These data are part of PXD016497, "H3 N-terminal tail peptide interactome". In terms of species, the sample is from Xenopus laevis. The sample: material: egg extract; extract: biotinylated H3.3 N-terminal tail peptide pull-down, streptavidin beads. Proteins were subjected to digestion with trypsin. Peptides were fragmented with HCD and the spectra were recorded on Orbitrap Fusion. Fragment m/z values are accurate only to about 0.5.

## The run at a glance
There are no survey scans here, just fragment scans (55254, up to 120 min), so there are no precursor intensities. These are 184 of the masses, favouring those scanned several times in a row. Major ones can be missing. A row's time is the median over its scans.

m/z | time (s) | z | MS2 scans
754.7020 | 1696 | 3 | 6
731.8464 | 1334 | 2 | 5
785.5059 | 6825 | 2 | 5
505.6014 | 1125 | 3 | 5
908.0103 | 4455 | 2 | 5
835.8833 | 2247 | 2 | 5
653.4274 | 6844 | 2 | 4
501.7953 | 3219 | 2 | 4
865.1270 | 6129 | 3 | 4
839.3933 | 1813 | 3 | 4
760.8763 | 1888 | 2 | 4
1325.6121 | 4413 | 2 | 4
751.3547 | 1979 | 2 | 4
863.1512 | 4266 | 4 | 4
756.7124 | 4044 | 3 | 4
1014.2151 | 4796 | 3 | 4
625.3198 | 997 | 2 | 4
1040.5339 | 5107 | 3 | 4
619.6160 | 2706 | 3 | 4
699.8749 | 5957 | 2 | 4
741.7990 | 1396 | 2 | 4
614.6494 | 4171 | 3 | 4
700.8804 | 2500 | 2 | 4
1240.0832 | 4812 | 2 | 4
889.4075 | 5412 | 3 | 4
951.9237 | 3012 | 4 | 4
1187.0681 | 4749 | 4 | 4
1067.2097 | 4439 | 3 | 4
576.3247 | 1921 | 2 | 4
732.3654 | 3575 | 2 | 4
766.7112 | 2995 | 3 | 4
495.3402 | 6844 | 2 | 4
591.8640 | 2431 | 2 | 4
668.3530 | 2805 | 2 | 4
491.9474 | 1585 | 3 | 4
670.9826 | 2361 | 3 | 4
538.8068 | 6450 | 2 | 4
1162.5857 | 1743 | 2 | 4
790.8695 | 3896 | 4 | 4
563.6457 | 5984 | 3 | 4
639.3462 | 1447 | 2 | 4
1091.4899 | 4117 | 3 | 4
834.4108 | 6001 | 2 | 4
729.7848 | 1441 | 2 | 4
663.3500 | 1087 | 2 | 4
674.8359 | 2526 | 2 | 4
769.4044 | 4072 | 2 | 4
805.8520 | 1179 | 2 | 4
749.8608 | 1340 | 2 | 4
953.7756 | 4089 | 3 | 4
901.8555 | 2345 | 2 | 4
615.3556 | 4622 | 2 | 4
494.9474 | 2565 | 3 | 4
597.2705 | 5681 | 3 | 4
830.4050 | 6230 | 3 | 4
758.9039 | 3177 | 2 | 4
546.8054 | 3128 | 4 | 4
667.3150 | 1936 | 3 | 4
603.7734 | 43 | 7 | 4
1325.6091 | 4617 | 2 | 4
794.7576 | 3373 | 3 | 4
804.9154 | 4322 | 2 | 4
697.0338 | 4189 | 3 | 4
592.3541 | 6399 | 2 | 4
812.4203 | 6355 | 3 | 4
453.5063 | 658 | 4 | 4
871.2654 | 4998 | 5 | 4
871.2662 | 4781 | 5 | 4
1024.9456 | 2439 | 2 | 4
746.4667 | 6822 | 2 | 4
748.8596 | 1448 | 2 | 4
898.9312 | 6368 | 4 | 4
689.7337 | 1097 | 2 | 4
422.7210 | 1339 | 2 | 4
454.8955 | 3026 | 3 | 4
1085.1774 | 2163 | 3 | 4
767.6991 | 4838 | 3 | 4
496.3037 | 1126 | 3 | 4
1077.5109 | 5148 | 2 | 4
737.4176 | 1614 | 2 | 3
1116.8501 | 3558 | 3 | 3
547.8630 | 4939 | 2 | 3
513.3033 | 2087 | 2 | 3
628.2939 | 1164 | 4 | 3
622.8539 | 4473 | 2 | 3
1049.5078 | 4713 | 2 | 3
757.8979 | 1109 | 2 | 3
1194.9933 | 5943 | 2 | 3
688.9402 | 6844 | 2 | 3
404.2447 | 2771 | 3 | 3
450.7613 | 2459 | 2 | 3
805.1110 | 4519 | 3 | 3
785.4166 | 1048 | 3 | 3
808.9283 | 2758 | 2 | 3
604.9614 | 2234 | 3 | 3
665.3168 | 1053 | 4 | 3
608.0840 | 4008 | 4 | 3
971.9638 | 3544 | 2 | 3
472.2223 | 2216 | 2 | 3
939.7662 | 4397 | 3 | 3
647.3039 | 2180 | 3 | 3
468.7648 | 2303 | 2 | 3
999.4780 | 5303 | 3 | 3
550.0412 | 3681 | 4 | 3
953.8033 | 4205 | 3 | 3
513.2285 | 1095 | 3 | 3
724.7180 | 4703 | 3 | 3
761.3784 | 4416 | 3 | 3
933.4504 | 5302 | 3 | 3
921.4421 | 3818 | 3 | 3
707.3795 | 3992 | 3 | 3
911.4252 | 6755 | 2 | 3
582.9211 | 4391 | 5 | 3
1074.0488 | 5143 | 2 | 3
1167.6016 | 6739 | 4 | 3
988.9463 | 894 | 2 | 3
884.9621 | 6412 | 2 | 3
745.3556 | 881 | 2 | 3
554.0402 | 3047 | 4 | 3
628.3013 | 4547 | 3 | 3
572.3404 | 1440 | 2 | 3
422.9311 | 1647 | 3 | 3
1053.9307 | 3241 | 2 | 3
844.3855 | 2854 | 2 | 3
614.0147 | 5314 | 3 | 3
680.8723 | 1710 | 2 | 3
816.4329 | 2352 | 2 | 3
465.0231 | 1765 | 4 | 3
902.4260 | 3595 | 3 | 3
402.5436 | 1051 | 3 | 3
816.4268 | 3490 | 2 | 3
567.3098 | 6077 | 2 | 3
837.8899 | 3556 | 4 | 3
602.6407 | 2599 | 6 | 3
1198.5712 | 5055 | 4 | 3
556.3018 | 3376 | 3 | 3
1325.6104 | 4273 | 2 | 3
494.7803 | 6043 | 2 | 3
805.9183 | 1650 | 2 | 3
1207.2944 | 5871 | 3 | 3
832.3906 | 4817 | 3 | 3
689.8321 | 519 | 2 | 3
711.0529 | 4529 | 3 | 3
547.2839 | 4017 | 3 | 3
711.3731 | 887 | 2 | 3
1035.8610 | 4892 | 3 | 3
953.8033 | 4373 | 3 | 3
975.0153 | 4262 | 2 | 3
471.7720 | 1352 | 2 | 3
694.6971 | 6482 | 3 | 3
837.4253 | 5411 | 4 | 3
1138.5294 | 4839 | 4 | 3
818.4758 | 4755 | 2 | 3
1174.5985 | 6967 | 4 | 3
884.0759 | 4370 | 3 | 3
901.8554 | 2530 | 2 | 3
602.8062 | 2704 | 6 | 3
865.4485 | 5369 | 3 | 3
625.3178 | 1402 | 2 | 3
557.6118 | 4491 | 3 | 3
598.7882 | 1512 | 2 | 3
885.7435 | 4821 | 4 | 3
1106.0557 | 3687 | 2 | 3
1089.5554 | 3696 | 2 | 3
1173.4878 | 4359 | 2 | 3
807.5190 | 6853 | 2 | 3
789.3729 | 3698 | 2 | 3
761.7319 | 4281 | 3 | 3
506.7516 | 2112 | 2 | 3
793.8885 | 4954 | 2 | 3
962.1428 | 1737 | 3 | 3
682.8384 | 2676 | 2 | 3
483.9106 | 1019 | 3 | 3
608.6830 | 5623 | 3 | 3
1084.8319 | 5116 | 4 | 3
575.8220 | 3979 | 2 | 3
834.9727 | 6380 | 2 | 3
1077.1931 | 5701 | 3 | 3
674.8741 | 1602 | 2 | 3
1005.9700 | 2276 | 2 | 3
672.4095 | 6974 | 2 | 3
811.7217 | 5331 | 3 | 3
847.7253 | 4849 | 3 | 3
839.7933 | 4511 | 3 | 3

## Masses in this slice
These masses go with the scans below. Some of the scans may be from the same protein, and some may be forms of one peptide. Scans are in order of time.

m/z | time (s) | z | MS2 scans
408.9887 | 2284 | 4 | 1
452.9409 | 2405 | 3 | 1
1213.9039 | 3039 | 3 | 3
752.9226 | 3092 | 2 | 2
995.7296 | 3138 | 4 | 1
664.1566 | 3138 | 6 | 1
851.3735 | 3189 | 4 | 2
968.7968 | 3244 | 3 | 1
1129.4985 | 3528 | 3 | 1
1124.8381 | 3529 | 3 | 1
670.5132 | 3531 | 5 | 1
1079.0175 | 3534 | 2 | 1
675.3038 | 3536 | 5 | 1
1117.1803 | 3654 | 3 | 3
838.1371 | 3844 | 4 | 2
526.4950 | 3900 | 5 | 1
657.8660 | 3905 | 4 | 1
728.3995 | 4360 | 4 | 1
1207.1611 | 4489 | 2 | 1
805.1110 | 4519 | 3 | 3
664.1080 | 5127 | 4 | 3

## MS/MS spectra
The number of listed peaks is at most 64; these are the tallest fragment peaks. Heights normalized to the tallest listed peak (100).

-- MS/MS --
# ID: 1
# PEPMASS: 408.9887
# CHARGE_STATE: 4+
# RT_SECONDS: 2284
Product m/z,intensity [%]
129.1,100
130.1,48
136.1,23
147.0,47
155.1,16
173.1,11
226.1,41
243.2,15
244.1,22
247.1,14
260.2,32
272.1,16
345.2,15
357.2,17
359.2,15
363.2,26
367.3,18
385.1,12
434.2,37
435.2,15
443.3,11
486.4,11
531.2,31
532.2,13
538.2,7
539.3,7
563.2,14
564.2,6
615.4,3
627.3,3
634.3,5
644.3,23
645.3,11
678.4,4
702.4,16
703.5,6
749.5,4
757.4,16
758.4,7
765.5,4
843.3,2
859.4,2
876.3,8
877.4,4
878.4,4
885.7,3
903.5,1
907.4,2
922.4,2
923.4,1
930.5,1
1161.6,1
Ion assignments: 147.0 -> y1 +K, 260.2 -> y2 +I, 359.2 -> y3 +V, 531.2 -> y5 +GD, 644.3 -> y6 +L, 757.4 -> y7 +I, 885.7 -> y8 +K, 443.3 -> y8^2, 363.2 -> b3 +KAY, 434.2 -> b4 +A, 563.2 -> b5 +E, 634.3 -> b6 +A, 876.3 -> b8 +NK, 129.1 -> y1-H2O, 243.2 -> y2-NH3, 345.2 -> b3-H2O, 859.4 -> b8-NH3, 486.4 -> b9-H2O^2, 678.4 -> b13-H2O^2, 136.1 -> imm(Y), 435.2 -> b4 iso1, 532.2 -> y5 iso1, 564.2 -> b5 iso1, 645.3 -> y6 iso1, 758.4 -> y7 iso1, 877.4 -> b8 iso1
Ranked matches:
1) KAYAEANKILGDVIK (high)
Source protein: Pyruvate carboxylase (LOC108715122, A0A1L8GCZ4)

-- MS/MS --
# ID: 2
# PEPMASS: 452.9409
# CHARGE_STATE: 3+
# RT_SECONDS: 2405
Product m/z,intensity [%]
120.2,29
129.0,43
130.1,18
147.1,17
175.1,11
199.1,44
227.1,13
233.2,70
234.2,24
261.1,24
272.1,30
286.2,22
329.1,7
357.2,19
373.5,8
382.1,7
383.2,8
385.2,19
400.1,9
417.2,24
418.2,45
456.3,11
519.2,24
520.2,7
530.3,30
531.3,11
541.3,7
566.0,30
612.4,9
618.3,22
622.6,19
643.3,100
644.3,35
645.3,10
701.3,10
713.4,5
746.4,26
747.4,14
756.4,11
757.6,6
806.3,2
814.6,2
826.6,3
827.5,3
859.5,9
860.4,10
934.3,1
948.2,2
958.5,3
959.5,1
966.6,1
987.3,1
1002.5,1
Ion assignments: 147.1 -> y1 +K, 418.2 -> y4 +PSS, 519.2 -> y5 +T, 618.3 -> y6 +V, 746.4 -> y7 +K, 859.5 -> y8 +I, 958.5 -> y9 +V, 566.0 -> y11^2 +GD, 622.6 -> y12^2 +L, 227.1 -> b2 +IL, 129.0 -> y1-H2O, 400.1 -> y4-H2O, 199.1 -> a2, 520.2 -> y5 iso1, 747.4 -> y7 iso1, 959.5 -> y9 iso1
Ranked matches:
1) ILGDVIKVTPSSK (high)
Source protein: Pyruvate carboxylase (LOC108715122, A0A1L8GCZ4)

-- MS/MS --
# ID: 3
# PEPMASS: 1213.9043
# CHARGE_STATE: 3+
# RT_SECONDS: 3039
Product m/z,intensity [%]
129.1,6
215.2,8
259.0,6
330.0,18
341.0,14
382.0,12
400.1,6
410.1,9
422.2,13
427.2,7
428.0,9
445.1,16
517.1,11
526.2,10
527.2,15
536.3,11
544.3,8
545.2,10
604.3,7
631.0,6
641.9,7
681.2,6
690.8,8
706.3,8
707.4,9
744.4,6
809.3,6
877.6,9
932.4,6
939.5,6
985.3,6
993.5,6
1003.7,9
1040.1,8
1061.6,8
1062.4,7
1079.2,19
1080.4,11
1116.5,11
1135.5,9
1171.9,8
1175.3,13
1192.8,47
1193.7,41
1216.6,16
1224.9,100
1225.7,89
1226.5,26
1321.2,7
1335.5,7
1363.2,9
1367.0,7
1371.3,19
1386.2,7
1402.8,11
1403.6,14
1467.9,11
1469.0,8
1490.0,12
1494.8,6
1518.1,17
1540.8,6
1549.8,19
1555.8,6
Ion assignments: 422.2 -> y3 +KFK, 536.3 -> y4 +N, 706.3 -> y6 +LG, 382.0 -> y7^2 +G, 809.3 -> y14^2, 1224.9 -> y22^2, 1402.8 -> y25^2 +NEI, 259.0 -> b3 +SGN, 330.0 -> b4 +A, 445.1 -> b5 +D, 544.3 -> b6 +V, 707.4 -> b7 +Y, 1079.2 -> b10 +ENE, 1403.6 -> b14, 1467.9 -> b27^2, 129.1 -> y1-H2O, 427.2 -> b5-H2O, 428.0 -> b5-NH3, 526.2 -> b6-H2O, 527.2 -> b6-NH3, 932.4 -> b9-H2O, 1116.5 -> y10-H2O or b31^3
Ranked matches:
1) SGNADVYENEIPGGQYTNLHFQAHSM[Oxidation]GLGNKFK (fairly high)
Source protein: Pyruvate carboxylase (LOC108715122, A0A1L8GCZ4)

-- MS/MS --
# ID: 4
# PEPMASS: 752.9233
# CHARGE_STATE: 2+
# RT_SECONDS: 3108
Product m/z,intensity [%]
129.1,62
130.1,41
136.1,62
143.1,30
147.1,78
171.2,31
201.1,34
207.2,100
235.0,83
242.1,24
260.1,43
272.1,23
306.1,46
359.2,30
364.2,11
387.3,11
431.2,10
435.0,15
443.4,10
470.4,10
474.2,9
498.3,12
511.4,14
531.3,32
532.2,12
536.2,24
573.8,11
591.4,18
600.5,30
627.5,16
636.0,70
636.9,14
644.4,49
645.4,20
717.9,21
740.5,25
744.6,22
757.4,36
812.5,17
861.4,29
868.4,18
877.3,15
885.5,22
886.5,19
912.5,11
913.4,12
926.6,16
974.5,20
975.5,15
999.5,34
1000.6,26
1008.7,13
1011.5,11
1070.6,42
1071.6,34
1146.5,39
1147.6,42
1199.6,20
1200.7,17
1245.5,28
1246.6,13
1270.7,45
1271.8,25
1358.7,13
Against scan 1, the neutral mass is about 128.09 Da lighter. Recurring here: that scan's y1, y2, y3, y5, y6, y7, y8 and y8^2. Moved by the same mass: scan 1's b3 to 235.0 (b2 here), b4 to 306.1 (b3 here), b5 to 435.0 (b4 here).
Ion assignments: 147.1 -> y1 +K, 260.1 -> y2 +I, 359.2 -> y3 +V, 474.2 -> y4 +D, 531.3 -> y5 +G, 644.4 -> y6 +L, 757.4 -> y7 +I, 885.5 -> y8 +K, 443.4 -> y8^2, 999.5 -> y9 +N, 1070.6 -> y10 +A, 1199.6 -> y11 +E, 600.5 -> y11^2, 1270.7 -> y12 +A, 636.0 -> y12^2, 235.0 -> b2 +AY, 306.1 -> b3 +A, 435.0 -> b4 +E, 861.4 -> b8, 431.2 -> b8^2, 974.5 -> b9 +L, 1146.5 -> b11 +GD, 573.8 -> b11^2, 1245.5 -> b12 +V, 1358.7 -> b13 +I, 129.1 -> y1-H2O, 242.1 -> y2-H2O, 740.5 -> y7-NH3, 591.4 -> y11-H2O^2, 207.2 -> a2, 136.1 -> imm(Y), 532.2 -> y5 iso1, 645.4 -> y6 iso1, 975.5 -> b9 iso1, 1000.6 -> y9 iso1, 1071.6 -> y10 iso1, 1200.7 -> y11 iso1, 1246.6 -> b12 iso1, 1271.8 -> y12 iso1
Ranked matches:
1) AYAEANKILGDVIK (high)
Source protein: Pyruvate carboxylase (LOC108715122, A0A1L8GCZ4)

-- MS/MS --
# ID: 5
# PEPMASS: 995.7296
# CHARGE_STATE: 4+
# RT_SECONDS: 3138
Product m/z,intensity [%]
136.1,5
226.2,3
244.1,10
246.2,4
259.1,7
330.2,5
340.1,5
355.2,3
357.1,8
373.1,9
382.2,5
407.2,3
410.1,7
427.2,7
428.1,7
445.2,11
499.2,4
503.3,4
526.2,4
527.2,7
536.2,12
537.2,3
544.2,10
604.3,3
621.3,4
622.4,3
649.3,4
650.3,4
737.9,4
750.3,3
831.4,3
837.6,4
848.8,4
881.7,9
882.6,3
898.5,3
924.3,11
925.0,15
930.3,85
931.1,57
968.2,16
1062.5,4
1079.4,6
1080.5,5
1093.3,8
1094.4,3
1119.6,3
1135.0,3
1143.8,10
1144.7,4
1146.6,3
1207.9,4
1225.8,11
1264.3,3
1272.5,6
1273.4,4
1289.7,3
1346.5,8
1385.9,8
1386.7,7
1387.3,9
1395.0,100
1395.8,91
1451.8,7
Relative to scan 3, the neutral mass is about 340.20 Da heavier. The peaks in common include that scan's b3, b4, b5, b6 and b10. Moved by the same mass, divided by the ion's charge: that scan's y22^2 to 1395.0 (y25^2 here).
Ion assignments: 246.2 -> y2 +VK, 503.3 -> y4 +KE, 1119.6 -> y10, 737.9 -> y13^2 +HSM, 837.6 -> y15^2 +QA, 1093.3 -> y19^2, 1143.8 -> y20^2 +T, 1395.0 -> y25^2, 930.3 -> y25^3, 968.2 -> y26^3 +I, 259.1 -> b3 +SGN, 330.2 -> b4 +A, 445.2 -> b5 +D, 544.2 -> b6 +V, 1079.4 -> b10, 881.7 -> b24^3, 357.1 -> y3-H2O, 1385.9 -> y25-H2O^2, 924.3 -> y25-H2O^3, 427.2 -> b5-H2O, 428.1 -> b5-NH3, 526.2 -> b6-H2O, 527.2 -> b6-NH3, 1272.5 -> b12-NH3, 136.1 -> imm(Y), 1273.4 -> b12-NH3 iso1
Ranked matches:
1) SGNADVYENEIPGGQYTNLHFQAHSMGLGNKFKEVK (high)
Source protein: Pyruvate carboxylase (LOC108715122, A0A1L8GCZ4)

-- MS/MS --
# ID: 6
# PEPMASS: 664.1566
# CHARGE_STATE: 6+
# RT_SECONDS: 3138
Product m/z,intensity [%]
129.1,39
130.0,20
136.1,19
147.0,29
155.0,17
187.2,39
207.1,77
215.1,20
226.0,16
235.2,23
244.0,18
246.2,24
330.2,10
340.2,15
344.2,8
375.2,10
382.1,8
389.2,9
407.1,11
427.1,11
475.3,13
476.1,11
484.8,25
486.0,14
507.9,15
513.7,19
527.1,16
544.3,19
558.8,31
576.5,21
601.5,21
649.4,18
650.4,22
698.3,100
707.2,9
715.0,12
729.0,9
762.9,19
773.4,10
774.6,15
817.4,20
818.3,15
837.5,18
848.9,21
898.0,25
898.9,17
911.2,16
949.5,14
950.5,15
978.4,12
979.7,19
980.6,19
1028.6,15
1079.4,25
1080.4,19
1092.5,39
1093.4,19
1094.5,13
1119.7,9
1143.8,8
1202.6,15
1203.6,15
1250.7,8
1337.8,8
The same neutral mass as scan 5, in a different charge state and at about the same time. Shared peaks include scan 5's b4, b6, b10, y2, y10, y15^2 and y20^2.
Ion assignments: 147.0 -> y1 +K, 246.2 -> y2 +V, 375.2 -> y3 +E, 650.4 -> y5 +FK, 949.5 -> y8 +GNK, 475.3 -> y8^2, 1119.7 -> y10 +GL, 1250.7 -> y11 +M, 1337.8 -> y12 +S, 773.4 -> y14^2 +AH, 837.5 -> y15^2 +Q, 979.7 -> y17^2 +HF, 1143.8 -> y20^2 +TNL, 762.9 -> y20^3, 817.4 -> y21^3 +Y, 898.0 -> y24^3 +GGQ, 330.2 -> b4, 544.3 -> b6 +DV, 707.2 -> b7 +Y, 950.5 -> b9 +EN, 1079.4 -> b10 +E, 129.1 -> y1-H2O, 427.1 -> b5-H2O, 527.1 -> b6-NH3, 911.2 -> y16^2 or b25^3, 136.1 -> imm(Y)
Ranked matches:
1) SGNADVYENEIPGGQYTNLHFQAHSMGLGNKFKEVK (high)
Source protein: Pyruvate carboxylase (LOC108715122, A0A1L8GCZ4)

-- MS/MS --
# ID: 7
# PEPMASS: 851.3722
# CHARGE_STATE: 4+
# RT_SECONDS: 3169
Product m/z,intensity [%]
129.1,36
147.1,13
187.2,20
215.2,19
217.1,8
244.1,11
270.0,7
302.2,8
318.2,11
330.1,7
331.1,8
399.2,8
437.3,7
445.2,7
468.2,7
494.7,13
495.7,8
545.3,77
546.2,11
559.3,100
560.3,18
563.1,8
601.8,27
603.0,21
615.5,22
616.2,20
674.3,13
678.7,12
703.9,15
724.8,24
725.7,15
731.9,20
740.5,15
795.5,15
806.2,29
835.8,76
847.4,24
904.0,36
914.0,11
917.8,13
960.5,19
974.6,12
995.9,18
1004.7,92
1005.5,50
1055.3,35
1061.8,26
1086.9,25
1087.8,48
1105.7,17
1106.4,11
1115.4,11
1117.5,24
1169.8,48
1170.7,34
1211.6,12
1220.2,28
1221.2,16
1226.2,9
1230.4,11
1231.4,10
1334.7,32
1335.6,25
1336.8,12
Ion assignments: 147.1 -> y1 +K, 318.2 -> y3 +GN, 835.8 -> y15^2, 330.1 -> b4, 445.2 -> b5 +D, 1117.5 -> b10, 559.3 -> b10^2, 1230.4 -> b11 +I, 974.6 -> b18^2, 129.1 -> y1-H2O, 244.1 -> y2-NH3, 302.2 -> a4, 1086.9 -> y20^2 or y29^3, 1231.4 -> b11 iso1
Ranked matches:
1) SGNADVYENEIPGGQYTNLHFQAHSM[Oxidation]GLGNK with a calcium ion in place of two protons (+37.947 Da) (unlocalised) (low)
Source protein: Pyruvate carboxylase (LOC108715122, A0A1L8GCZ4), if the peptide is right

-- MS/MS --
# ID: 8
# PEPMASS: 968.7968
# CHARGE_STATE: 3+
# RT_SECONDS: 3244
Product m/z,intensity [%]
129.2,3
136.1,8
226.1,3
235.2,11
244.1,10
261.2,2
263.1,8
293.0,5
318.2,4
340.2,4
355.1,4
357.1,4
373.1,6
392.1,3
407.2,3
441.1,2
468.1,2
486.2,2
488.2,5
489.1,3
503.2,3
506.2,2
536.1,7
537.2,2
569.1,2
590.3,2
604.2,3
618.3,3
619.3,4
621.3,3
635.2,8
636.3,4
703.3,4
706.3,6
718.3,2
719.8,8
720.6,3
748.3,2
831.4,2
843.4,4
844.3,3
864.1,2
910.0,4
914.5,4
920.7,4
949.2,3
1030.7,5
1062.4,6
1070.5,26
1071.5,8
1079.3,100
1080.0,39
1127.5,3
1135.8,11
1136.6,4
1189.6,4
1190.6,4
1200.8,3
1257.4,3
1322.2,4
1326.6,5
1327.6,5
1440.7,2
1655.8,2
Ion assignments: 261.2 -> y2 +NK, 318.2 -> y3 +G, 488.2 -> y5 +GL, 619.3 -> y6 +M, 706.3 -> y7 +S, 843.4 -> y8 +H, 914.5 -> y9 +A, 1189.6 -> y11 +FQ, 1326.6 -> y12 +H, 1030.7 -> y19^2, 1079.3 -> y20^2 +P, 1135.8 -> y21^2 +I, 1257.4 -> y23^2 +NE, 263.1 -> b2 +VY, 392.1 -> b3 +E, 506.2 -> b4 +N, 635.2 -> b5 +E, 748.3 -> b6 +I, 244.1 -> y2-NH3, 618.3 -> b5-NH3, 235.2 -> a2, 136.1 -> imm(Y), 636.3 -> b5 iso1
Ranked matches:
1) VYENEIPGGQYTNLHFQAHSMGLGNK (high)
Source protein: Pyruvate carboxylase (LOC108715122, A0A1L8GCZ4)

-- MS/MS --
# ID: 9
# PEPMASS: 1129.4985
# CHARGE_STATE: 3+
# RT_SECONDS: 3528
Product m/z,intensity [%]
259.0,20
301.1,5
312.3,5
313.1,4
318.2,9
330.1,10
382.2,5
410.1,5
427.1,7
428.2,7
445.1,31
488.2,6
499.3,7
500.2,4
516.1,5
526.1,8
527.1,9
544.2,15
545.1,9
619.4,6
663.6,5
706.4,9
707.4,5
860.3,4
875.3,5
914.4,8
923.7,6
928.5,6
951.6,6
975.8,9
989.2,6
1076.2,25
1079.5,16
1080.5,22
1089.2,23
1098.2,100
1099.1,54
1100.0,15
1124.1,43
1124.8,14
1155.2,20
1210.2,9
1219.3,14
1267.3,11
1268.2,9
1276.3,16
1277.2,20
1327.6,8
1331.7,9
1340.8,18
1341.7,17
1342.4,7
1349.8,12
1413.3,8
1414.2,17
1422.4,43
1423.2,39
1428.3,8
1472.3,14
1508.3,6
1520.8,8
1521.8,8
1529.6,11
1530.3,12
Ion assignments: nothing assigned
Ranked matches: unidentified

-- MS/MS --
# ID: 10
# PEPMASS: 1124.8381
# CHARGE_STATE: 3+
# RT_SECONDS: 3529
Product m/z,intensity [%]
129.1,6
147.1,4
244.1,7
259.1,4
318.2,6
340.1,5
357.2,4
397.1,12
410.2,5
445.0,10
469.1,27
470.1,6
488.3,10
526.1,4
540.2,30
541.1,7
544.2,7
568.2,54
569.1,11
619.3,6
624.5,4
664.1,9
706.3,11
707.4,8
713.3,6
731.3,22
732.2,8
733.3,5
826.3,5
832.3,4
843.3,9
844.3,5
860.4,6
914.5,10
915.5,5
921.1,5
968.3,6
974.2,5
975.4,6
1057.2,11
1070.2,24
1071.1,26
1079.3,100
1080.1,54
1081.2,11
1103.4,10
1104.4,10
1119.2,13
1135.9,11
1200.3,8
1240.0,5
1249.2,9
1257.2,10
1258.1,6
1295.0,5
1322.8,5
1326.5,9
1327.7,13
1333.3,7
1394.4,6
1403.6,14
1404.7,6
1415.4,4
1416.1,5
Compared with scan 8, the neutral mass is about 468.12 Da heavier. The peaks in common include scan 8's y6, y7, y8, y9, y12, y20^2, y21^2 and y23^2. Moved by the same mass: that scan's b3 to 860.4 (b8 here), b4 to 974.2 (b9 here), b5 to 1103.4 (b10 here).
Ion assignments: 147.1 -> y1 +K, 318.2 -> y3 +GN, 488.3 -> y5 +GL, 619.3 -> y6 +M, 706.3 -> y7 +S, 843.3 -> y8 +H, 914.5 -> y9 +A, 1326.5 -> y12 +HFQ, 664.1 -> y12^2, 1079.3 -> y20^2, 1135.9 -> y21^2 +I, 1200.3 -> y22^2 +E, 1257.2 -> y23^2 +N, 1415.4 -> y25^2 +YE[Cation:Al], 259.1 -> b3 +SGN, 445.0 -> b5 +AD, 544.2 -> b6 +V, 860.4 -> b8 +YE[Cation:Al], 974.2 -> b9 +N, 1103.4 -> b10 +E, 129.1 -> y1-H2O, 244.1 -> y2-NH3, 826.3 -> y8-NH3, 526.1 -> b6-H2O, 1070.2 -> y20-H2O^2 or b30-H2O^3, 1119.2 -> prec-H2O^3, 844.3 -> y8 iso1, 915.5 -> y9 iso1
Ranked matches:
1) SGNADVYENEIPGGQYTNLHFQAHSMGLGNK and an aluminium ion in place of three protons (+23.958 Da), position not fixed by the fragments (fairly high)
Source protein: Pyruvate carboxylase (LOC108715122, A0A1L8GCZ4)

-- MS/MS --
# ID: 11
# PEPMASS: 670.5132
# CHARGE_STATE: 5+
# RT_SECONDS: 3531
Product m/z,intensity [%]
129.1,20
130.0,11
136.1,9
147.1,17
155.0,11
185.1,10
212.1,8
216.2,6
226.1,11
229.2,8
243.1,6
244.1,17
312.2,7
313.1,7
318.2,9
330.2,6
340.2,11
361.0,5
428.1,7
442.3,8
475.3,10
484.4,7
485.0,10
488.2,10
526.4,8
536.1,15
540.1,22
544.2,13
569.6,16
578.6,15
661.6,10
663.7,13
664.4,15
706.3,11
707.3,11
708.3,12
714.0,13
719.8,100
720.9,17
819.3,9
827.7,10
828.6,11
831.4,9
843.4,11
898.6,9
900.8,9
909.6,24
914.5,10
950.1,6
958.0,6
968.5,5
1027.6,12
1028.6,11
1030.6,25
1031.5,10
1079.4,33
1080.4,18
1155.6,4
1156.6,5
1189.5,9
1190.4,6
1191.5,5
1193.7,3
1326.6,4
Against scan 10, this peptide measures about 23.96 Da lighter. Recurring here: that scan's b6, y1, y3, y5, y7, y8, y9 and y12. Moved by the same mass: that scan's b10 to 1079.4.
Ion assignments: 147.1 -> y1 +K, 318.2 -> y3 +GN, 216.2 -> y4^2 +L, 488.2 -> y5 +G, 706.3 -> y7 +SM, 843.4 -> y8 +H, 914.5 -> y9 +A, 1189.5 -> y11 +FQ, 1326.6 -> y12 +H, 909.6 -> y16^2, 1030.6 -> y19^2 +GGQ, 719.8 -> y20^3 +P, 330.2 -> b4, 544.2 -> b6 +DV, 707.3 -> b7 +Y, 1079.4 -> b10 +ENE, 898.6 -> b17^2, 129.1 -> y1-H2O, 243.1 -> y2-H2O, 244.1 -> y2-NH3, 312.2 -> b4-H2O, 313.1 -> b4-NH3, 428.1 -> b5-NH3, 819.3 -> b8-NH3 or y15-H2O^2, 136.1 -> imm(Y), 1190.4 -> y11 iso1
Ranked matches:
1) SGNADVYENEIPGGQYTNLHFQAHSMGLGNK (high)
Source protein: Pyruvate carboxylase (LOC108715122, A0A1L8GCZ4)

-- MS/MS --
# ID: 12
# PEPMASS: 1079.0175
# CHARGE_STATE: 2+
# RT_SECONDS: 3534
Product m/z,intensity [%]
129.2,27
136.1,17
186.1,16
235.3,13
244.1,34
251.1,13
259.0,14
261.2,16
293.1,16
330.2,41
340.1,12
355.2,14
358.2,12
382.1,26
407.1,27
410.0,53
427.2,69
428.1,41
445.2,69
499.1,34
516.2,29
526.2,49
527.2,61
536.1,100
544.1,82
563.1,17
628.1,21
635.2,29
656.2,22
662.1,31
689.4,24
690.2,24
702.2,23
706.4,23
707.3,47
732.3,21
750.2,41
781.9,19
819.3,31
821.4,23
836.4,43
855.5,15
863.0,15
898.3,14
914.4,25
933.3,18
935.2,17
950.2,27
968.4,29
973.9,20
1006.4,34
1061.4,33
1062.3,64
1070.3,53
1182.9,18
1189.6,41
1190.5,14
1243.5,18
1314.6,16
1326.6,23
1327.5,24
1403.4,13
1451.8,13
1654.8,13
Against scan 8, this peptide measures about 747.35 Da lighter. The peaks in common include that scan's y2, y7, y9, y11 and y12.
Ion assignments: 261.2 -> y2 +NK, 706.4 -> y7, 914.4 -> y9 +AH, 1189.6 -> y11 +FQ, 1326.6 -> y12 +H, 1654.8 -> y15 +TNL, 340.1 -> b4, 968.4 -> b9, 1243.5 -> b11 +FQ, 1314.6 -> b12 +A, 1451.8 -> b13 +H, 129.2 -> y1-H2O, 689.4 -> y7-NH3, 1070.3 -> prec-H2O^2, 136.1 -> imm(Y), 1190.5 -> y11 iso1
Ranked matches:
1) PGGQYTNLHFQAHSMGLGNK (high)
Source protein: Pyruvate carboxylase (LOC108715122, A0A1L8GCZ4)

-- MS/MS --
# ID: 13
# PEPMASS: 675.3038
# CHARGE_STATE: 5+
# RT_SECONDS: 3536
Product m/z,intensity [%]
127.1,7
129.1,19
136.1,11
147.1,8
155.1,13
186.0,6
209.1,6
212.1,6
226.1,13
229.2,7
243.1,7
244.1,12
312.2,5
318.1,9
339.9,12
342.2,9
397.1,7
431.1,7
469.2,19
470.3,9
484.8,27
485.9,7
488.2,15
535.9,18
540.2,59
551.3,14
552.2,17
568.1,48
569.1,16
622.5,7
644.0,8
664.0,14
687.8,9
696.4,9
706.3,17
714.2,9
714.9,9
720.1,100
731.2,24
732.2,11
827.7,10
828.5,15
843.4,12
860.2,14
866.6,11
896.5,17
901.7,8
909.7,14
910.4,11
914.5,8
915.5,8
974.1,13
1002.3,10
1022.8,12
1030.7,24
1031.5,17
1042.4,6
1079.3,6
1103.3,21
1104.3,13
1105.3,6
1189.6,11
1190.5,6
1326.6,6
Same neutral mass as scan 10, at another charge and at about the same time. A modification may sit on another residue here, which would move the fragments between the two sites. Shared peaks include that scan's y3, y5, y7, y8, y9, y12, y12^2 and y20^2.
Ion assignments: 147.1 -> y1 +K, 318.1 -> y3 +GN, 431.1 -> y4 +L, 488.2 -> y5 +G, 706.3 -> y7 +SM, 843.4 -> y8 +H, 914.5 -> y9 +A, 1042.4 -> y10 +Q, 1189.6 -> y11 +F, 1326.6 -> y12 +H, 664.0 -> y12^2, 827.7 -> y15^2 +TNL, 909.7 -> y16^2 +Y, 1002.3 -> y18^2 +GQ, 1030.7 -> y19^2 +G, 1079.3 -> y20^2 +P, 720.1 -> y20^3, 469.2 -> b5, 568.1 -> b6 +V, 731.2 -> b7 +Y, 860.2 -> b8 +E, 1103.3 -> b10 +NE, 910.4 -> b17^2, 129.1 -> y1-H2O, 243.1 -> y2-H2O, 244.1 -> y2-NH3, 127.1 -> b2-H2O, 540.2 -> a6, 552.2 -> y15^3 or b10^2, 136.1 -> imm(Y), 569.1 -> b6 iso1, 732.2 -> b7 iso1, 1104.3 -> b10 iso1, 1190.5 -> y11 iso1
Ranked matches:
1) SGNADVYENEIPGGQYTNLHFQAHSMGLGNK with an aluminium ion in place of three protons (+23.958 Da) (unlocalised) (fairly high)
Source protein: Pyruvate carboxylase (LOC108715122, A0A1L8GCZ4)

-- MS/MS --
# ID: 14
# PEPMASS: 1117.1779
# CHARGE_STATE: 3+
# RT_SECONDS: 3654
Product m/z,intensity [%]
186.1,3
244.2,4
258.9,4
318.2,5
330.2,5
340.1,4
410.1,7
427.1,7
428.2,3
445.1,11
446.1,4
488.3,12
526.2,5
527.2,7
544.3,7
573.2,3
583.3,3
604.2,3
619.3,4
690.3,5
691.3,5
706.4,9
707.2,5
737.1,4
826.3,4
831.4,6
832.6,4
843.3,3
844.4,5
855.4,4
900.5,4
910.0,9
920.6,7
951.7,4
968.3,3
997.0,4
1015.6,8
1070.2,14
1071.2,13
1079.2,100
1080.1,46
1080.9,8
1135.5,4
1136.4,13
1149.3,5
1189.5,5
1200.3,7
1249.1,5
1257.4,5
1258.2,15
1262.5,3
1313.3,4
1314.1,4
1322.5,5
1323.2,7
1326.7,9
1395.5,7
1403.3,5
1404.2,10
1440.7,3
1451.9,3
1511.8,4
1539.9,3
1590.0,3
Against scan 11, this peptide measures about 0.98 Da heavier. Shared peaks include that scan's b4, b6, y3, y5, y7, y8, y11 and y12.
Ion assignments: 318.2 -> y3 +GNK, 488.3 -> y5 +GL, 619.3 -> y6 +M, 706.4 -> y7 +S, 843.3 -> y8 +H, 1189.5 -> y11 +FQA, 1326.7 -> y12 +H, 1079.2 -> y20^2, 1135.5 -> y21^2 +I, 1200.3 -> y22^2 +E, 330.2 -> b4, 445.1 -> b5 +D, 544.3 -> b6 +V, 244.2 -> y2-NH3, 1070.2 -> y20-H2O^2, 526.2 -> b6-H2O, 527.2 -> b6-NH3, 690.3 -> b7-NH3, 446.1 -> b5 iso1
Ranked matches:
1) SGNADVYEN[Deamidated]EIPGGQYTNLHFQAHSMGLGNK (fairly high)
Source protein: Pyruvate carboxylase (LOC108715122, A0A1L8GCZ4)

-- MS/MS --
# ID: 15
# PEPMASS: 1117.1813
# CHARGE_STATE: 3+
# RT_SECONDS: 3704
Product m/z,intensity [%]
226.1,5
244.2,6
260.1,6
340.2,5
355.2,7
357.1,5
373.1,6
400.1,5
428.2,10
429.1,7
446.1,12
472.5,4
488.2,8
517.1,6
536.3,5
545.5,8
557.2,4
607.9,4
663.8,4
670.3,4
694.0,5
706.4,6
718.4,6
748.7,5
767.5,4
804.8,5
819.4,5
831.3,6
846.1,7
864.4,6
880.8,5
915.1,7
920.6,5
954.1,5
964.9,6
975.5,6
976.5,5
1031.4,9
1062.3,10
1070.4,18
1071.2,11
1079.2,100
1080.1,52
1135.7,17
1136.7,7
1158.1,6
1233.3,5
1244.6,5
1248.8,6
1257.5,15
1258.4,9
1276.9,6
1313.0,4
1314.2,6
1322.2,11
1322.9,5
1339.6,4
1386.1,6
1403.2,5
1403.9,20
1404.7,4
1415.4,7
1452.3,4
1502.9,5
Same precursor as scan 14. A modification may sit on another residue here, which would move the fragments between the two sites. The peaks in common include that scan's y5, y7, y20^2 and y21^2.
Ion assignments: 488.2 -> y5, 706.4 -> y7 +SM, 663.8 -> y12^2, 1079.2 -> y20^2, 1135.7 -> y21^2 +I, 1257.5 -> y23^2 +NE, 1403.2 -> y25^2 +YE, 260.1 -> b3 +SGN[Deamidated], 446.1 -> b5 +AD, 545.5 -> b6 +V, 244.2 -> y2-NH3, 428.2 -> b5-H2O, 1062.3 -> b10-H2O, 1070.4 -> y20-H2O^2 or y20-NH3^2
Ranked matches:
1) SGN[Deamidated]ADVYENEIPGGQYTNLHFQAHSMGLGNK (fairly high)
Source protein: Pyruvate carboxylase (LOC108715122, A0A1L8GCZ4)

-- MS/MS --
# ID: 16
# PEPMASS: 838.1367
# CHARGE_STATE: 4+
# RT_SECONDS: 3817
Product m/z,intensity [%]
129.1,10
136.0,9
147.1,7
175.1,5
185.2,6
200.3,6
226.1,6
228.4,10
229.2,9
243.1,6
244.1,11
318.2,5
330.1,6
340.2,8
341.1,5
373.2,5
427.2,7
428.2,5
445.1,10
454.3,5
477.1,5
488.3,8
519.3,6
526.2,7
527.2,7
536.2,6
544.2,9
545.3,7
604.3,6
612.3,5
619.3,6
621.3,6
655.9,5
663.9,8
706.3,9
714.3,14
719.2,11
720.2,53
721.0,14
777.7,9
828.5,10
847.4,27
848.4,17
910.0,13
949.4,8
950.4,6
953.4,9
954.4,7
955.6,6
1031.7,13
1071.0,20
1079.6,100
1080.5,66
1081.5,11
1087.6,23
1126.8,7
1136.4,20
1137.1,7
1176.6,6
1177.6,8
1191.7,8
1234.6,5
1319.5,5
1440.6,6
Ion assignments: 147.1 -> y1 +K, 318.2 -> y3 +GN, 488.3 -> y5 +GL, 619.3 -> y6 +M, 706.3 -> y7 +S, 663.9 -> y12^2, 828.5 -> y15^2 +TN[Deamidated]L, 910.0 -> y16^2 +Y, 1079.6 -> y20^2, 720.2 -> y20^3, 1136.4 -> y21^2 +I, 330.1 -> b4, 445.1 -> b5 +D, 544.2 -> b6 +V, 129.1 -> y1-H2O, 243.1 -> y2-H2O, 244.1 -> y2-NH3, 1191.7 -> y22-H2O^2, 427.2 -> b5-H2O, 526.2 -> b6-H2O, 527.2 -> b6-NH3, 1071.0 -> y20-NH3^2 or y20-H2O^2, 136.0 -> imm(Y)
Ranked matches:
1) SGNADVYENEIPGGQYTN[Deamidated]LHFQAHSMGLGNK (low)
2) SGNADVYENEIPGGQYTNLHFQ[Deamidated]AHSMGLGNK (low)
Source protein: Pyruvate carboxylase (LOC108715122, A0A1L8GCZ4)

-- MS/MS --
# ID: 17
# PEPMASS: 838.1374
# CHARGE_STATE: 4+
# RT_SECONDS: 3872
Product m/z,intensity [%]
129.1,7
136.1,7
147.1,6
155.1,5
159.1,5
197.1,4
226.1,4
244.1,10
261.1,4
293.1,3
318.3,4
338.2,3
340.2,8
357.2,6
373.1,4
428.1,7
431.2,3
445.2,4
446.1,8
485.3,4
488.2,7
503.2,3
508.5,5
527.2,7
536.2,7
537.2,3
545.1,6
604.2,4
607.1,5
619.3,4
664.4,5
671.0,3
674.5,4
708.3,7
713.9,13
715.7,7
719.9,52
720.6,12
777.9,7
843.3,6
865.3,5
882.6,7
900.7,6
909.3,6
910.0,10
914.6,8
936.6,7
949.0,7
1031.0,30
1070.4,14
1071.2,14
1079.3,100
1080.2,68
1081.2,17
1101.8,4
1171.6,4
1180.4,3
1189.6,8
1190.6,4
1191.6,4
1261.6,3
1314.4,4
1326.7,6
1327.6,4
Same neutral mass as scan 15, in a different charge state, but 3 min later. The peaks in common include scan 15's b5, y5 and y20^2.
Ion assignments: 147.1 -> y1 +K, 261.1 -> y2 +N, 318.3 -> y3 +G, 431.2 -> y4 +L, 488.2 -> y5 +G, 619.3 -> y6 +M, 1189.6 -> y11, 1326.7 -> y12 +H, 720.6 -> y13^2 +L, 1079.3 -> y20^2, 719.9 -> y20^3, 446.1 -> b5, 708.3 -> b7 +VY, 129.1 -> y1-H2O, 244.1 -> y2-NH3, 1171.6 -> y11-H2O, 713.9 -> y20-H2O^3, 428.1 -> b5-H2O, 527.2 -> b6-H2O, 1031.0 -> y19^2 or y28^3, 1070.4 -> y20-H2O^2 or y20-NH3^2, 136.1 -> imm(Y), 1190.6 -> y11 iso1, 1327.6 -> y12 iso1
Ranked matches:
1) SGN[Deamidated]ADVYENEIPGGQYTNLHFQAHSMGLGNK (fairly high)
Source protein: Pyruvate carboxylase (LOC108715122, A0A1L8GCZ4)

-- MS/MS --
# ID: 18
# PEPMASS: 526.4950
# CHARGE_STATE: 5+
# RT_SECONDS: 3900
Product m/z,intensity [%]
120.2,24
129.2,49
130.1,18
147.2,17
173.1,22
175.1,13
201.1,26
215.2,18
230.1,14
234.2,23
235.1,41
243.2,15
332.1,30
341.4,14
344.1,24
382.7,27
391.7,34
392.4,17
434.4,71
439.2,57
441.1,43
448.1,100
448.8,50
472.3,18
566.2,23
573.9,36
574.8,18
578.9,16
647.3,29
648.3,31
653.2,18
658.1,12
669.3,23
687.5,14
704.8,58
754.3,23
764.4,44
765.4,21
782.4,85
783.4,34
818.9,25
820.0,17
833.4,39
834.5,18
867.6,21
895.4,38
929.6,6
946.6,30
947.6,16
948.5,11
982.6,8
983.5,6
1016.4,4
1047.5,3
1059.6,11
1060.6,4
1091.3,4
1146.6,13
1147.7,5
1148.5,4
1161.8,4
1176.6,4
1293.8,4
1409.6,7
Ion assignments: 147.2 -> y1 +K, 234.2 -> y2 +S, 833.4 -> y7, 946.6 -> y8 +L, 1059.6 -> y9 +I, 1146.6 -> y10 +S, 573.9 -> y10^2, 1293.8 -> y11 +F, 647.3 -> y11^2, 704.8 -> y12^2 +D, 818.9 -> y14^2 +PM, 867.6 -> y15^2 +P, 578.9 -> y15^3, 243.2 -> b2 +IE, 341.4 -> b7^2, 782.4 -> b8 +T, 391.7 -> b8^2, 895.4 -> b9 +L, 448.1 -> b9^2, 129.2 -> y1-H2O, 344.1 -> y3-H2O, 687.5 -> y6-NH3, 929.6 -> y8-NH3, 764.4 -> b8-H2O, 215.2 -> a2, 754.3 -> a8, 439.2 -> b4-NH3 or b9-H2O^2, 120.2 -> imm(F), 765.4 -> b8-H2O iso1, 783.4 -> b8 iso1, 834.5 -> y7 iso1, 947.6 -> y8 iso1, 1060.6 -> y9 iso1, 1147.7 -> y10 iso1
Ranked matches:
1) IEGRPGATLPPMDFSILETKLKSK (high)
Source protein: Pyruvate carboxylase (LOC108715122, A0A1L8GCZ4)

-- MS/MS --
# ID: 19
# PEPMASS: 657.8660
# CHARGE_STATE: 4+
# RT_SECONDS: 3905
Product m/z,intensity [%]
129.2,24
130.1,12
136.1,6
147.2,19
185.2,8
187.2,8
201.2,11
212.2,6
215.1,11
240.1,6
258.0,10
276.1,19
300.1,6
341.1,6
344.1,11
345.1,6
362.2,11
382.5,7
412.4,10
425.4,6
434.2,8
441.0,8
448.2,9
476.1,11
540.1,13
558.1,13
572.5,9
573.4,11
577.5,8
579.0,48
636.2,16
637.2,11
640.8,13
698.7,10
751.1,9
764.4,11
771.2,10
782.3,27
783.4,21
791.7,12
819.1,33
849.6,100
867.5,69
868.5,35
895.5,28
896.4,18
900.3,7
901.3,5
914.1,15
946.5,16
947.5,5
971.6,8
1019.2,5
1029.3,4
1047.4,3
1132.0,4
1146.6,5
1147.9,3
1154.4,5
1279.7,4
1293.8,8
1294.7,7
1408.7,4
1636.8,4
The same neutral mass as scan 18, in a different charge state and at about the same time. Shared peaks include scan 18's b9^2, y1, y8, y10, y11, y14^2, y15^2 and y15^3.
Ion assignments: 147.2 -> y1 +K, 362.2 -> y3 +KS, 946.5 -> y8, 1146.6 -> y10 +SI, 1293.8 -> y11 +F, 1408.7 -> y12 +D, 1636.8 -> y14 +PM, 819.1 -> y14^2, 867.5 -> y15^2 +P, 579.0 -> y15^3, 300.1 -> b3 +IEG, 341.1 -> b7^2, 782.3 -> b8 +T, 895.5 -> b9 +L, 448.2 -> b9^2, 129.2 -> y1-H2O, 764.4 -> b8-H2O, 215.1 -> a2, 896.4 -> b9 iso1, 947.5 -> y8 iso1, 1294.7 -> y11 iso1
Ranked matches:
1) IEGRPGATLPPMDFSILETKLKSK (fairly high)
Source protein: Pyruvate carboxylase (LOC108715122, A0A1L8GCZ4)

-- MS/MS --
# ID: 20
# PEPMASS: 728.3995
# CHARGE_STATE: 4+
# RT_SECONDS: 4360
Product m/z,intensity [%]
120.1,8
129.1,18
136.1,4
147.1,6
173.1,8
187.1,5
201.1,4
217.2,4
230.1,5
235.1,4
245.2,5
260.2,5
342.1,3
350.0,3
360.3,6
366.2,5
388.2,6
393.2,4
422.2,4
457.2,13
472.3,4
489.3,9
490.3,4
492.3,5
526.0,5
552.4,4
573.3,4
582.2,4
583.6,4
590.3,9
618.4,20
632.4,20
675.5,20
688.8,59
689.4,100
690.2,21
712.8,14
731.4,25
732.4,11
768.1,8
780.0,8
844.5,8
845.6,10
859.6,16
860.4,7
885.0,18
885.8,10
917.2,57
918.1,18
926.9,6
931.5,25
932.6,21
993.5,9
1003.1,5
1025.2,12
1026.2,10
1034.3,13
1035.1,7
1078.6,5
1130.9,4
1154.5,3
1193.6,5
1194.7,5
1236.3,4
Ion assignments: 147.1 -> y1 +K, 260.2 -> y2 +L, 388.2 -> y3 +K, 489.3 -> y4 +T, 245.2 -> y4^2, 618.4 -> y5 +E, 731.4 -> y6 +L, 366.2 -> y6^2, 844.5 -> y7 +I, 931.5 -> y8 +S, 1078.6 -> y9 +F, 1193.6 -> y10 +D, 768.1 -> y13^2 +PPM[Oxidation], 632.4 -> b12^2, 688.8 -> b13^2 +L, 859.6 -> b16^2 +PPM[Oxidation], 917.2 -> b17^2 +D, 1034.3 -> b19^2 +FS, 129.1 -> y1-H2O, 472.3 -> y4-NH3, 1025.2 -> b19-H2O^2, 201.1 -> a2, 120.1 -> imm(F), 732.4 -> y6 iso1
Ranked matches:
1) DLPRIEGRPGATLPPM[Oxidation]DFSILETKLK (high)
Source protein: Pyruvate carboxylase (LOC108715122, A0A1L8GCZ4)

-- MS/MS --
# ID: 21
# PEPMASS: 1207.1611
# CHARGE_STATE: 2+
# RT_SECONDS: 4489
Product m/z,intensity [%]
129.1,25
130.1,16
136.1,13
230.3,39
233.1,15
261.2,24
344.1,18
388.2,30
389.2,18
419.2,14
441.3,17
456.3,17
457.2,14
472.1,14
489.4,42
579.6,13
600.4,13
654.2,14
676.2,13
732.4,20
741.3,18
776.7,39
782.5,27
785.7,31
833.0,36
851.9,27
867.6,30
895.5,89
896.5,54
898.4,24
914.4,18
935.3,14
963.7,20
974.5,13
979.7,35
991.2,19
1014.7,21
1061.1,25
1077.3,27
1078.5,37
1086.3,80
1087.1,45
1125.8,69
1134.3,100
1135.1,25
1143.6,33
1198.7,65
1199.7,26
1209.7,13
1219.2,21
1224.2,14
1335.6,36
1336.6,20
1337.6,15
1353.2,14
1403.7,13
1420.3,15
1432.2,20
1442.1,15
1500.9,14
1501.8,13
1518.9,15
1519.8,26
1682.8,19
Relative to scan 19, the neutral mass is about 215.13 Da lighter. Recurring here: that scan's b8 and b9. Moved by the same mass: that scan's y11 to 1078.5 (y9 here).
Ion assignments: 388.2 -> y3 +KLK, 489.4 -> y4 +T, 1078.5 -> y9, 1518.9 -> y13, 979.7 -> y18^2, 1086.3 -> y20^2 +GR, 456.3 -> b4, 782.5 -> b8, 895.5 -> b9 +L, 1335.6 -> b13, 785.7 -> b15^2 +FS, 1682.8 -> b16 +I, 1134.3 -> b21^2, 129.1 -> y1-H2O, 600.4 -> y5-H2O, 1403.7 -> y12-H2O, 1500.9 -> y13-H2O, 974.5 -> b10-H2O, 867.6 -> a9, 896.5 -> b9 iso1, 1336.6 -> b13 iso1, 1501.8 -> y13-H2O iso1
Ranked matches:
1) IEGRPGATLPPMDFSILETKLK (high)
Source protein: Pyruvate carboxylase (LOC108715122, A0A1L8GCZ4)

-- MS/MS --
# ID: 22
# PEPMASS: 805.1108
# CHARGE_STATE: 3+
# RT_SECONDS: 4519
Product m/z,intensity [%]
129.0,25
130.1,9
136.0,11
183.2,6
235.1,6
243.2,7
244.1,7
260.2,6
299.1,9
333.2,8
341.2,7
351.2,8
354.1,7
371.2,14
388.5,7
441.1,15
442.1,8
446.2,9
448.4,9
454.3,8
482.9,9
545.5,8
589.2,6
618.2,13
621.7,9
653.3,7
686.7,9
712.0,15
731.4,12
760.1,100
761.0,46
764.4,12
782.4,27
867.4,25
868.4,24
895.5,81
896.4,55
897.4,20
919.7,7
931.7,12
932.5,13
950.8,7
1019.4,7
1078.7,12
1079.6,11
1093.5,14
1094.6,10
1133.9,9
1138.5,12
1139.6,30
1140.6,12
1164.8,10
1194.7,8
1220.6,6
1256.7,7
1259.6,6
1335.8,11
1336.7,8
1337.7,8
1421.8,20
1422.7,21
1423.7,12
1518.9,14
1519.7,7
The same neutral mass as scan 21, in a different charge state and at about the same time. Recurring here: scan 21's b8, b9, b13, y3, y9 and y13.
Ion assignments: 260.2 -> y2 +LK, 388.5 -> y3 +K, 731.4 -> y6 +LET, 931.7 -> y8 +SI, 1078.7 -> y9 +F, 1421.8 -> y12 +PMD, 1518.9 -> y13 +P, 760.1 -> y13^2, 243.2 -> b2 +IE, 341.2 -> b7^2, 782.4 -> b8 +T, 895.5 -> b9 +L, 448.4 -> b9^2, 545.5 -> b11^2 +PP, 1220.6 -> b12 +M, 1335.8 -> b13 +D, 129.0 -> y1-H2O, 371.2 -> y3-NH3, 764.4 -> b8-H2O, 896.4 -> b9 iso1, 1336.7 -> b13 iso1, 1422.7 -> y12 iso1, 1519.7 -> y13 iso1
Ranked matches:
1) IEGRPGATLPPMDFSILETKLK (high)
Source protein: Pyruvate carboxylase (LOC108715122, A0A1L8GCZ4)

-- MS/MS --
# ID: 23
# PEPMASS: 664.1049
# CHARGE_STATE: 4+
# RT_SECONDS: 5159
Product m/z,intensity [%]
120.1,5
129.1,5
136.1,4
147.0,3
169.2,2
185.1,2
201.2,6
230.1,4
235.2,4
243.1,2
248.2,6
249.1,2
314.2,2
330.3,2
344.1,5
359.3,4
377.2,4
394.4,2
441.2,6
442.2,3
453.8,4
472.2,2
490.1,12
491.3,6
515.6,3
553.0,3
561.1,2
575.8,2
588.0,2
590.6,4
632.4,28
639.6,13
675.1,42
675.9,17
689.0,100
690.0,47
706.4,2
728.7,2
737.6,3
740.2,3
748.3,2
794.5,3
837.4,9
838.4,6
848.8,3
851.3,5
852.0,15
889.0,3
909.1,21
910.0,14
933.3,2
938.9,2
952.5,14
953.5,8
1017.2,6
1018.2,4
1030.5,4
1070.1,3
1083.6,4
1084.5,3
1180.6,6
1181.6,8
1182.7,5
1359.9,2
Against scan 20, the neutral mass is about 257.18 Da lighter. Recurring here: that scan's b12^2, b13^2 and y1. Moved by the same mass, divided by the ion's charge: that scan's y13^2 to 639.6 (y11^2 here).
Ion assignments: 147.0 -> y1 +K, 248.2 -> y2 +T, 377.2 -> y3 +E, 490.1 -> y4 +L, 837.4 -> y7 +FSI, 952.5 -> y8 +D, 1083.6 -> y9 +M, 1180.6 -> y10 +P, 639.6 -> y11^2 +P, 632.4 -> b12^2, 689.0 -> b13^2 +L, 909.1 -> b17^2, 129.1 -> y1-H2O, 230.1 -> y2-H2O, 359.3 -> y3-H2O, 472.2 -> y4-H2O, 706.4 -> b6-H2O, 201.2 -> a2, 120.1 -> imm(F), 838.4 -> y7 iso1, 953.5 -> y8 iso1, 1084.5 -> y9 iso1
Ranked matches:
1) DLPRIEGRPGATLPPMDFSILETK (high)
Source protein: Pyruvate carboxylase (LOC108715122, A0A1L8GCZ4)

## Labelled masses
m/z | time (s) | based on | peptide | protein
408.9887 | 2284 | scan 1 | KAYAEANKILGDVIK | Pyruvate carboxylase (A0A1L8GCZ4)
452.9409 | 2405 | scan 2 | ILGDVIKVTPSSK | Pyruvate carboxylase (A0A1L8GCZ4)
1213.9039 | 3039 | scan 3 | SGNADVYENEIPGGQYTNLHFQAHSM[Oxidation]GLGNKFK | Pyruvate carboxylase (A0A1L8GCZ4)
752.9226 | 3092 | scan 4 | AYAEANKILGDVIK | Pyruvate carboxylase (A0A1L8GCZ4)
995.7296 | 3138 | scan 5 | SGNADVYENEIPGGQYTNLHFQAHSMGLGNKFKEVK | Pyruvate carboxylase (A0A1L8GCZ4)
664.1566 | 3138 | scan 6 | SGNADVYENEIPGGQYTNLHFQAHSMGLGNKFKEVK | Pyruvate carboxylase (A0A1L8GCZ4)
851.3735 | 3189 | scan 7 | SGNADVYENEIPGGQYTNLHFQAHSM[Oxidation]GLGNK + a calcium ion in place of two protons (+37.947 Da) (site open) (only a guess) | Pyruvate carboxylase (A0A1L8GCZ4), if the peptide is right
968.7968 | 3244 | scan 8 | VYENEIPGGQYTNLHFQAHSMGLGNK | Pyruvate carboxylase (A0A1L8GCZ4)
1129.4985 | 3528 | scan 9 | unknown | -
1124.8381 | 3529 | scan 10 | SGNADVYENEIPGGQYTNLHFQAHSMGLGNK and an aluminium ion in place of three protons (+23.958 Da), position not fixed by the fragments | Pyruvate carboxylase (A0A1L8GCZ4)
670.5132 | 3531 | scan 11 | SGNADVYENEIPGGQYTNLHFQAHSMGLGNK | Pyruvate carboxylase (A0A1L8GCZ4)
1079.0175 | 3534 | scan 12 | PGGQYTNLHFQAHSMGLGNK | Pyruvate carboxylase (A0A1L8GCZ4)
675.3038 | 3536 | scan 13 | SGNADVYENEIPGGQYTNLHFQAHSMGLGNK and an aluminium ion in place of three protons (+23.958 Da), position not fixed by the fragments | Pyruvate carboxylase (A0A1L8GCZ4)
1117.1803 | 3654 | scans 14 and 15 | SGNADVYEN[Deamidated]EIPGGQYTNLHFQAHSMGLGNK | Pyruvate carboxylase (A0A1L8GCZ4)
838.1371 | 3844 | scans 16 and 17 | SGN[Deamidated]ADVYENEIPGGQYTNLHFQAHSMGLGNK | Pyruvate carboxylase (A0A1L8GCZ4)
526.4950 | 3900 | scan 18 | IEGRPGATLPPMDFSILETKLKSK | Pyruvate carboxylase (A0A1L8GCZ4)
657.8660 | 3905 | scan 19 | IEGRPGATLPPMDFSILETKLKSK | Pyruvate carboxylase (A0A1L8GCZ4)
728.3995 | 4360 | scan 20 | DLPRIEGRPGATLPPM[Oxidation]DFSILETKLK | Pyruvate carboxylase (A0A1L8GCZ4)
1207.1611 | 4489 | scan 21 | IEGRPGATLPPMDFSILETKLK | Pyruvate carboxylase (A0A1L8GCZ4)
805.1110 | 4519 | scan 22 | IEGRPGATLPPMDFSILETKLK | Pyruvate carboxylase (A0A1L8GCZ4)
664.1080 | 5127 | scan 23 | DLPRIEGRPGATLPPMDFSILETK | Pyruvate carboxylase (A0A1L8GCZ4)

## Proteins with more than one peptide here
- Scans 1, 2, 3, 4, 5, 6, 8, 10, 11, 12, 13, 14, 15, 16, 17, 18, 19, 20, 21, 22 and 23: 12 peptides of Pyruvate carboxylase (LOC108715122, A0A1L8GCZ4). These scans cover residues 856-912 and 970-997 of its 1177 residues. Scan 7 may belong here too.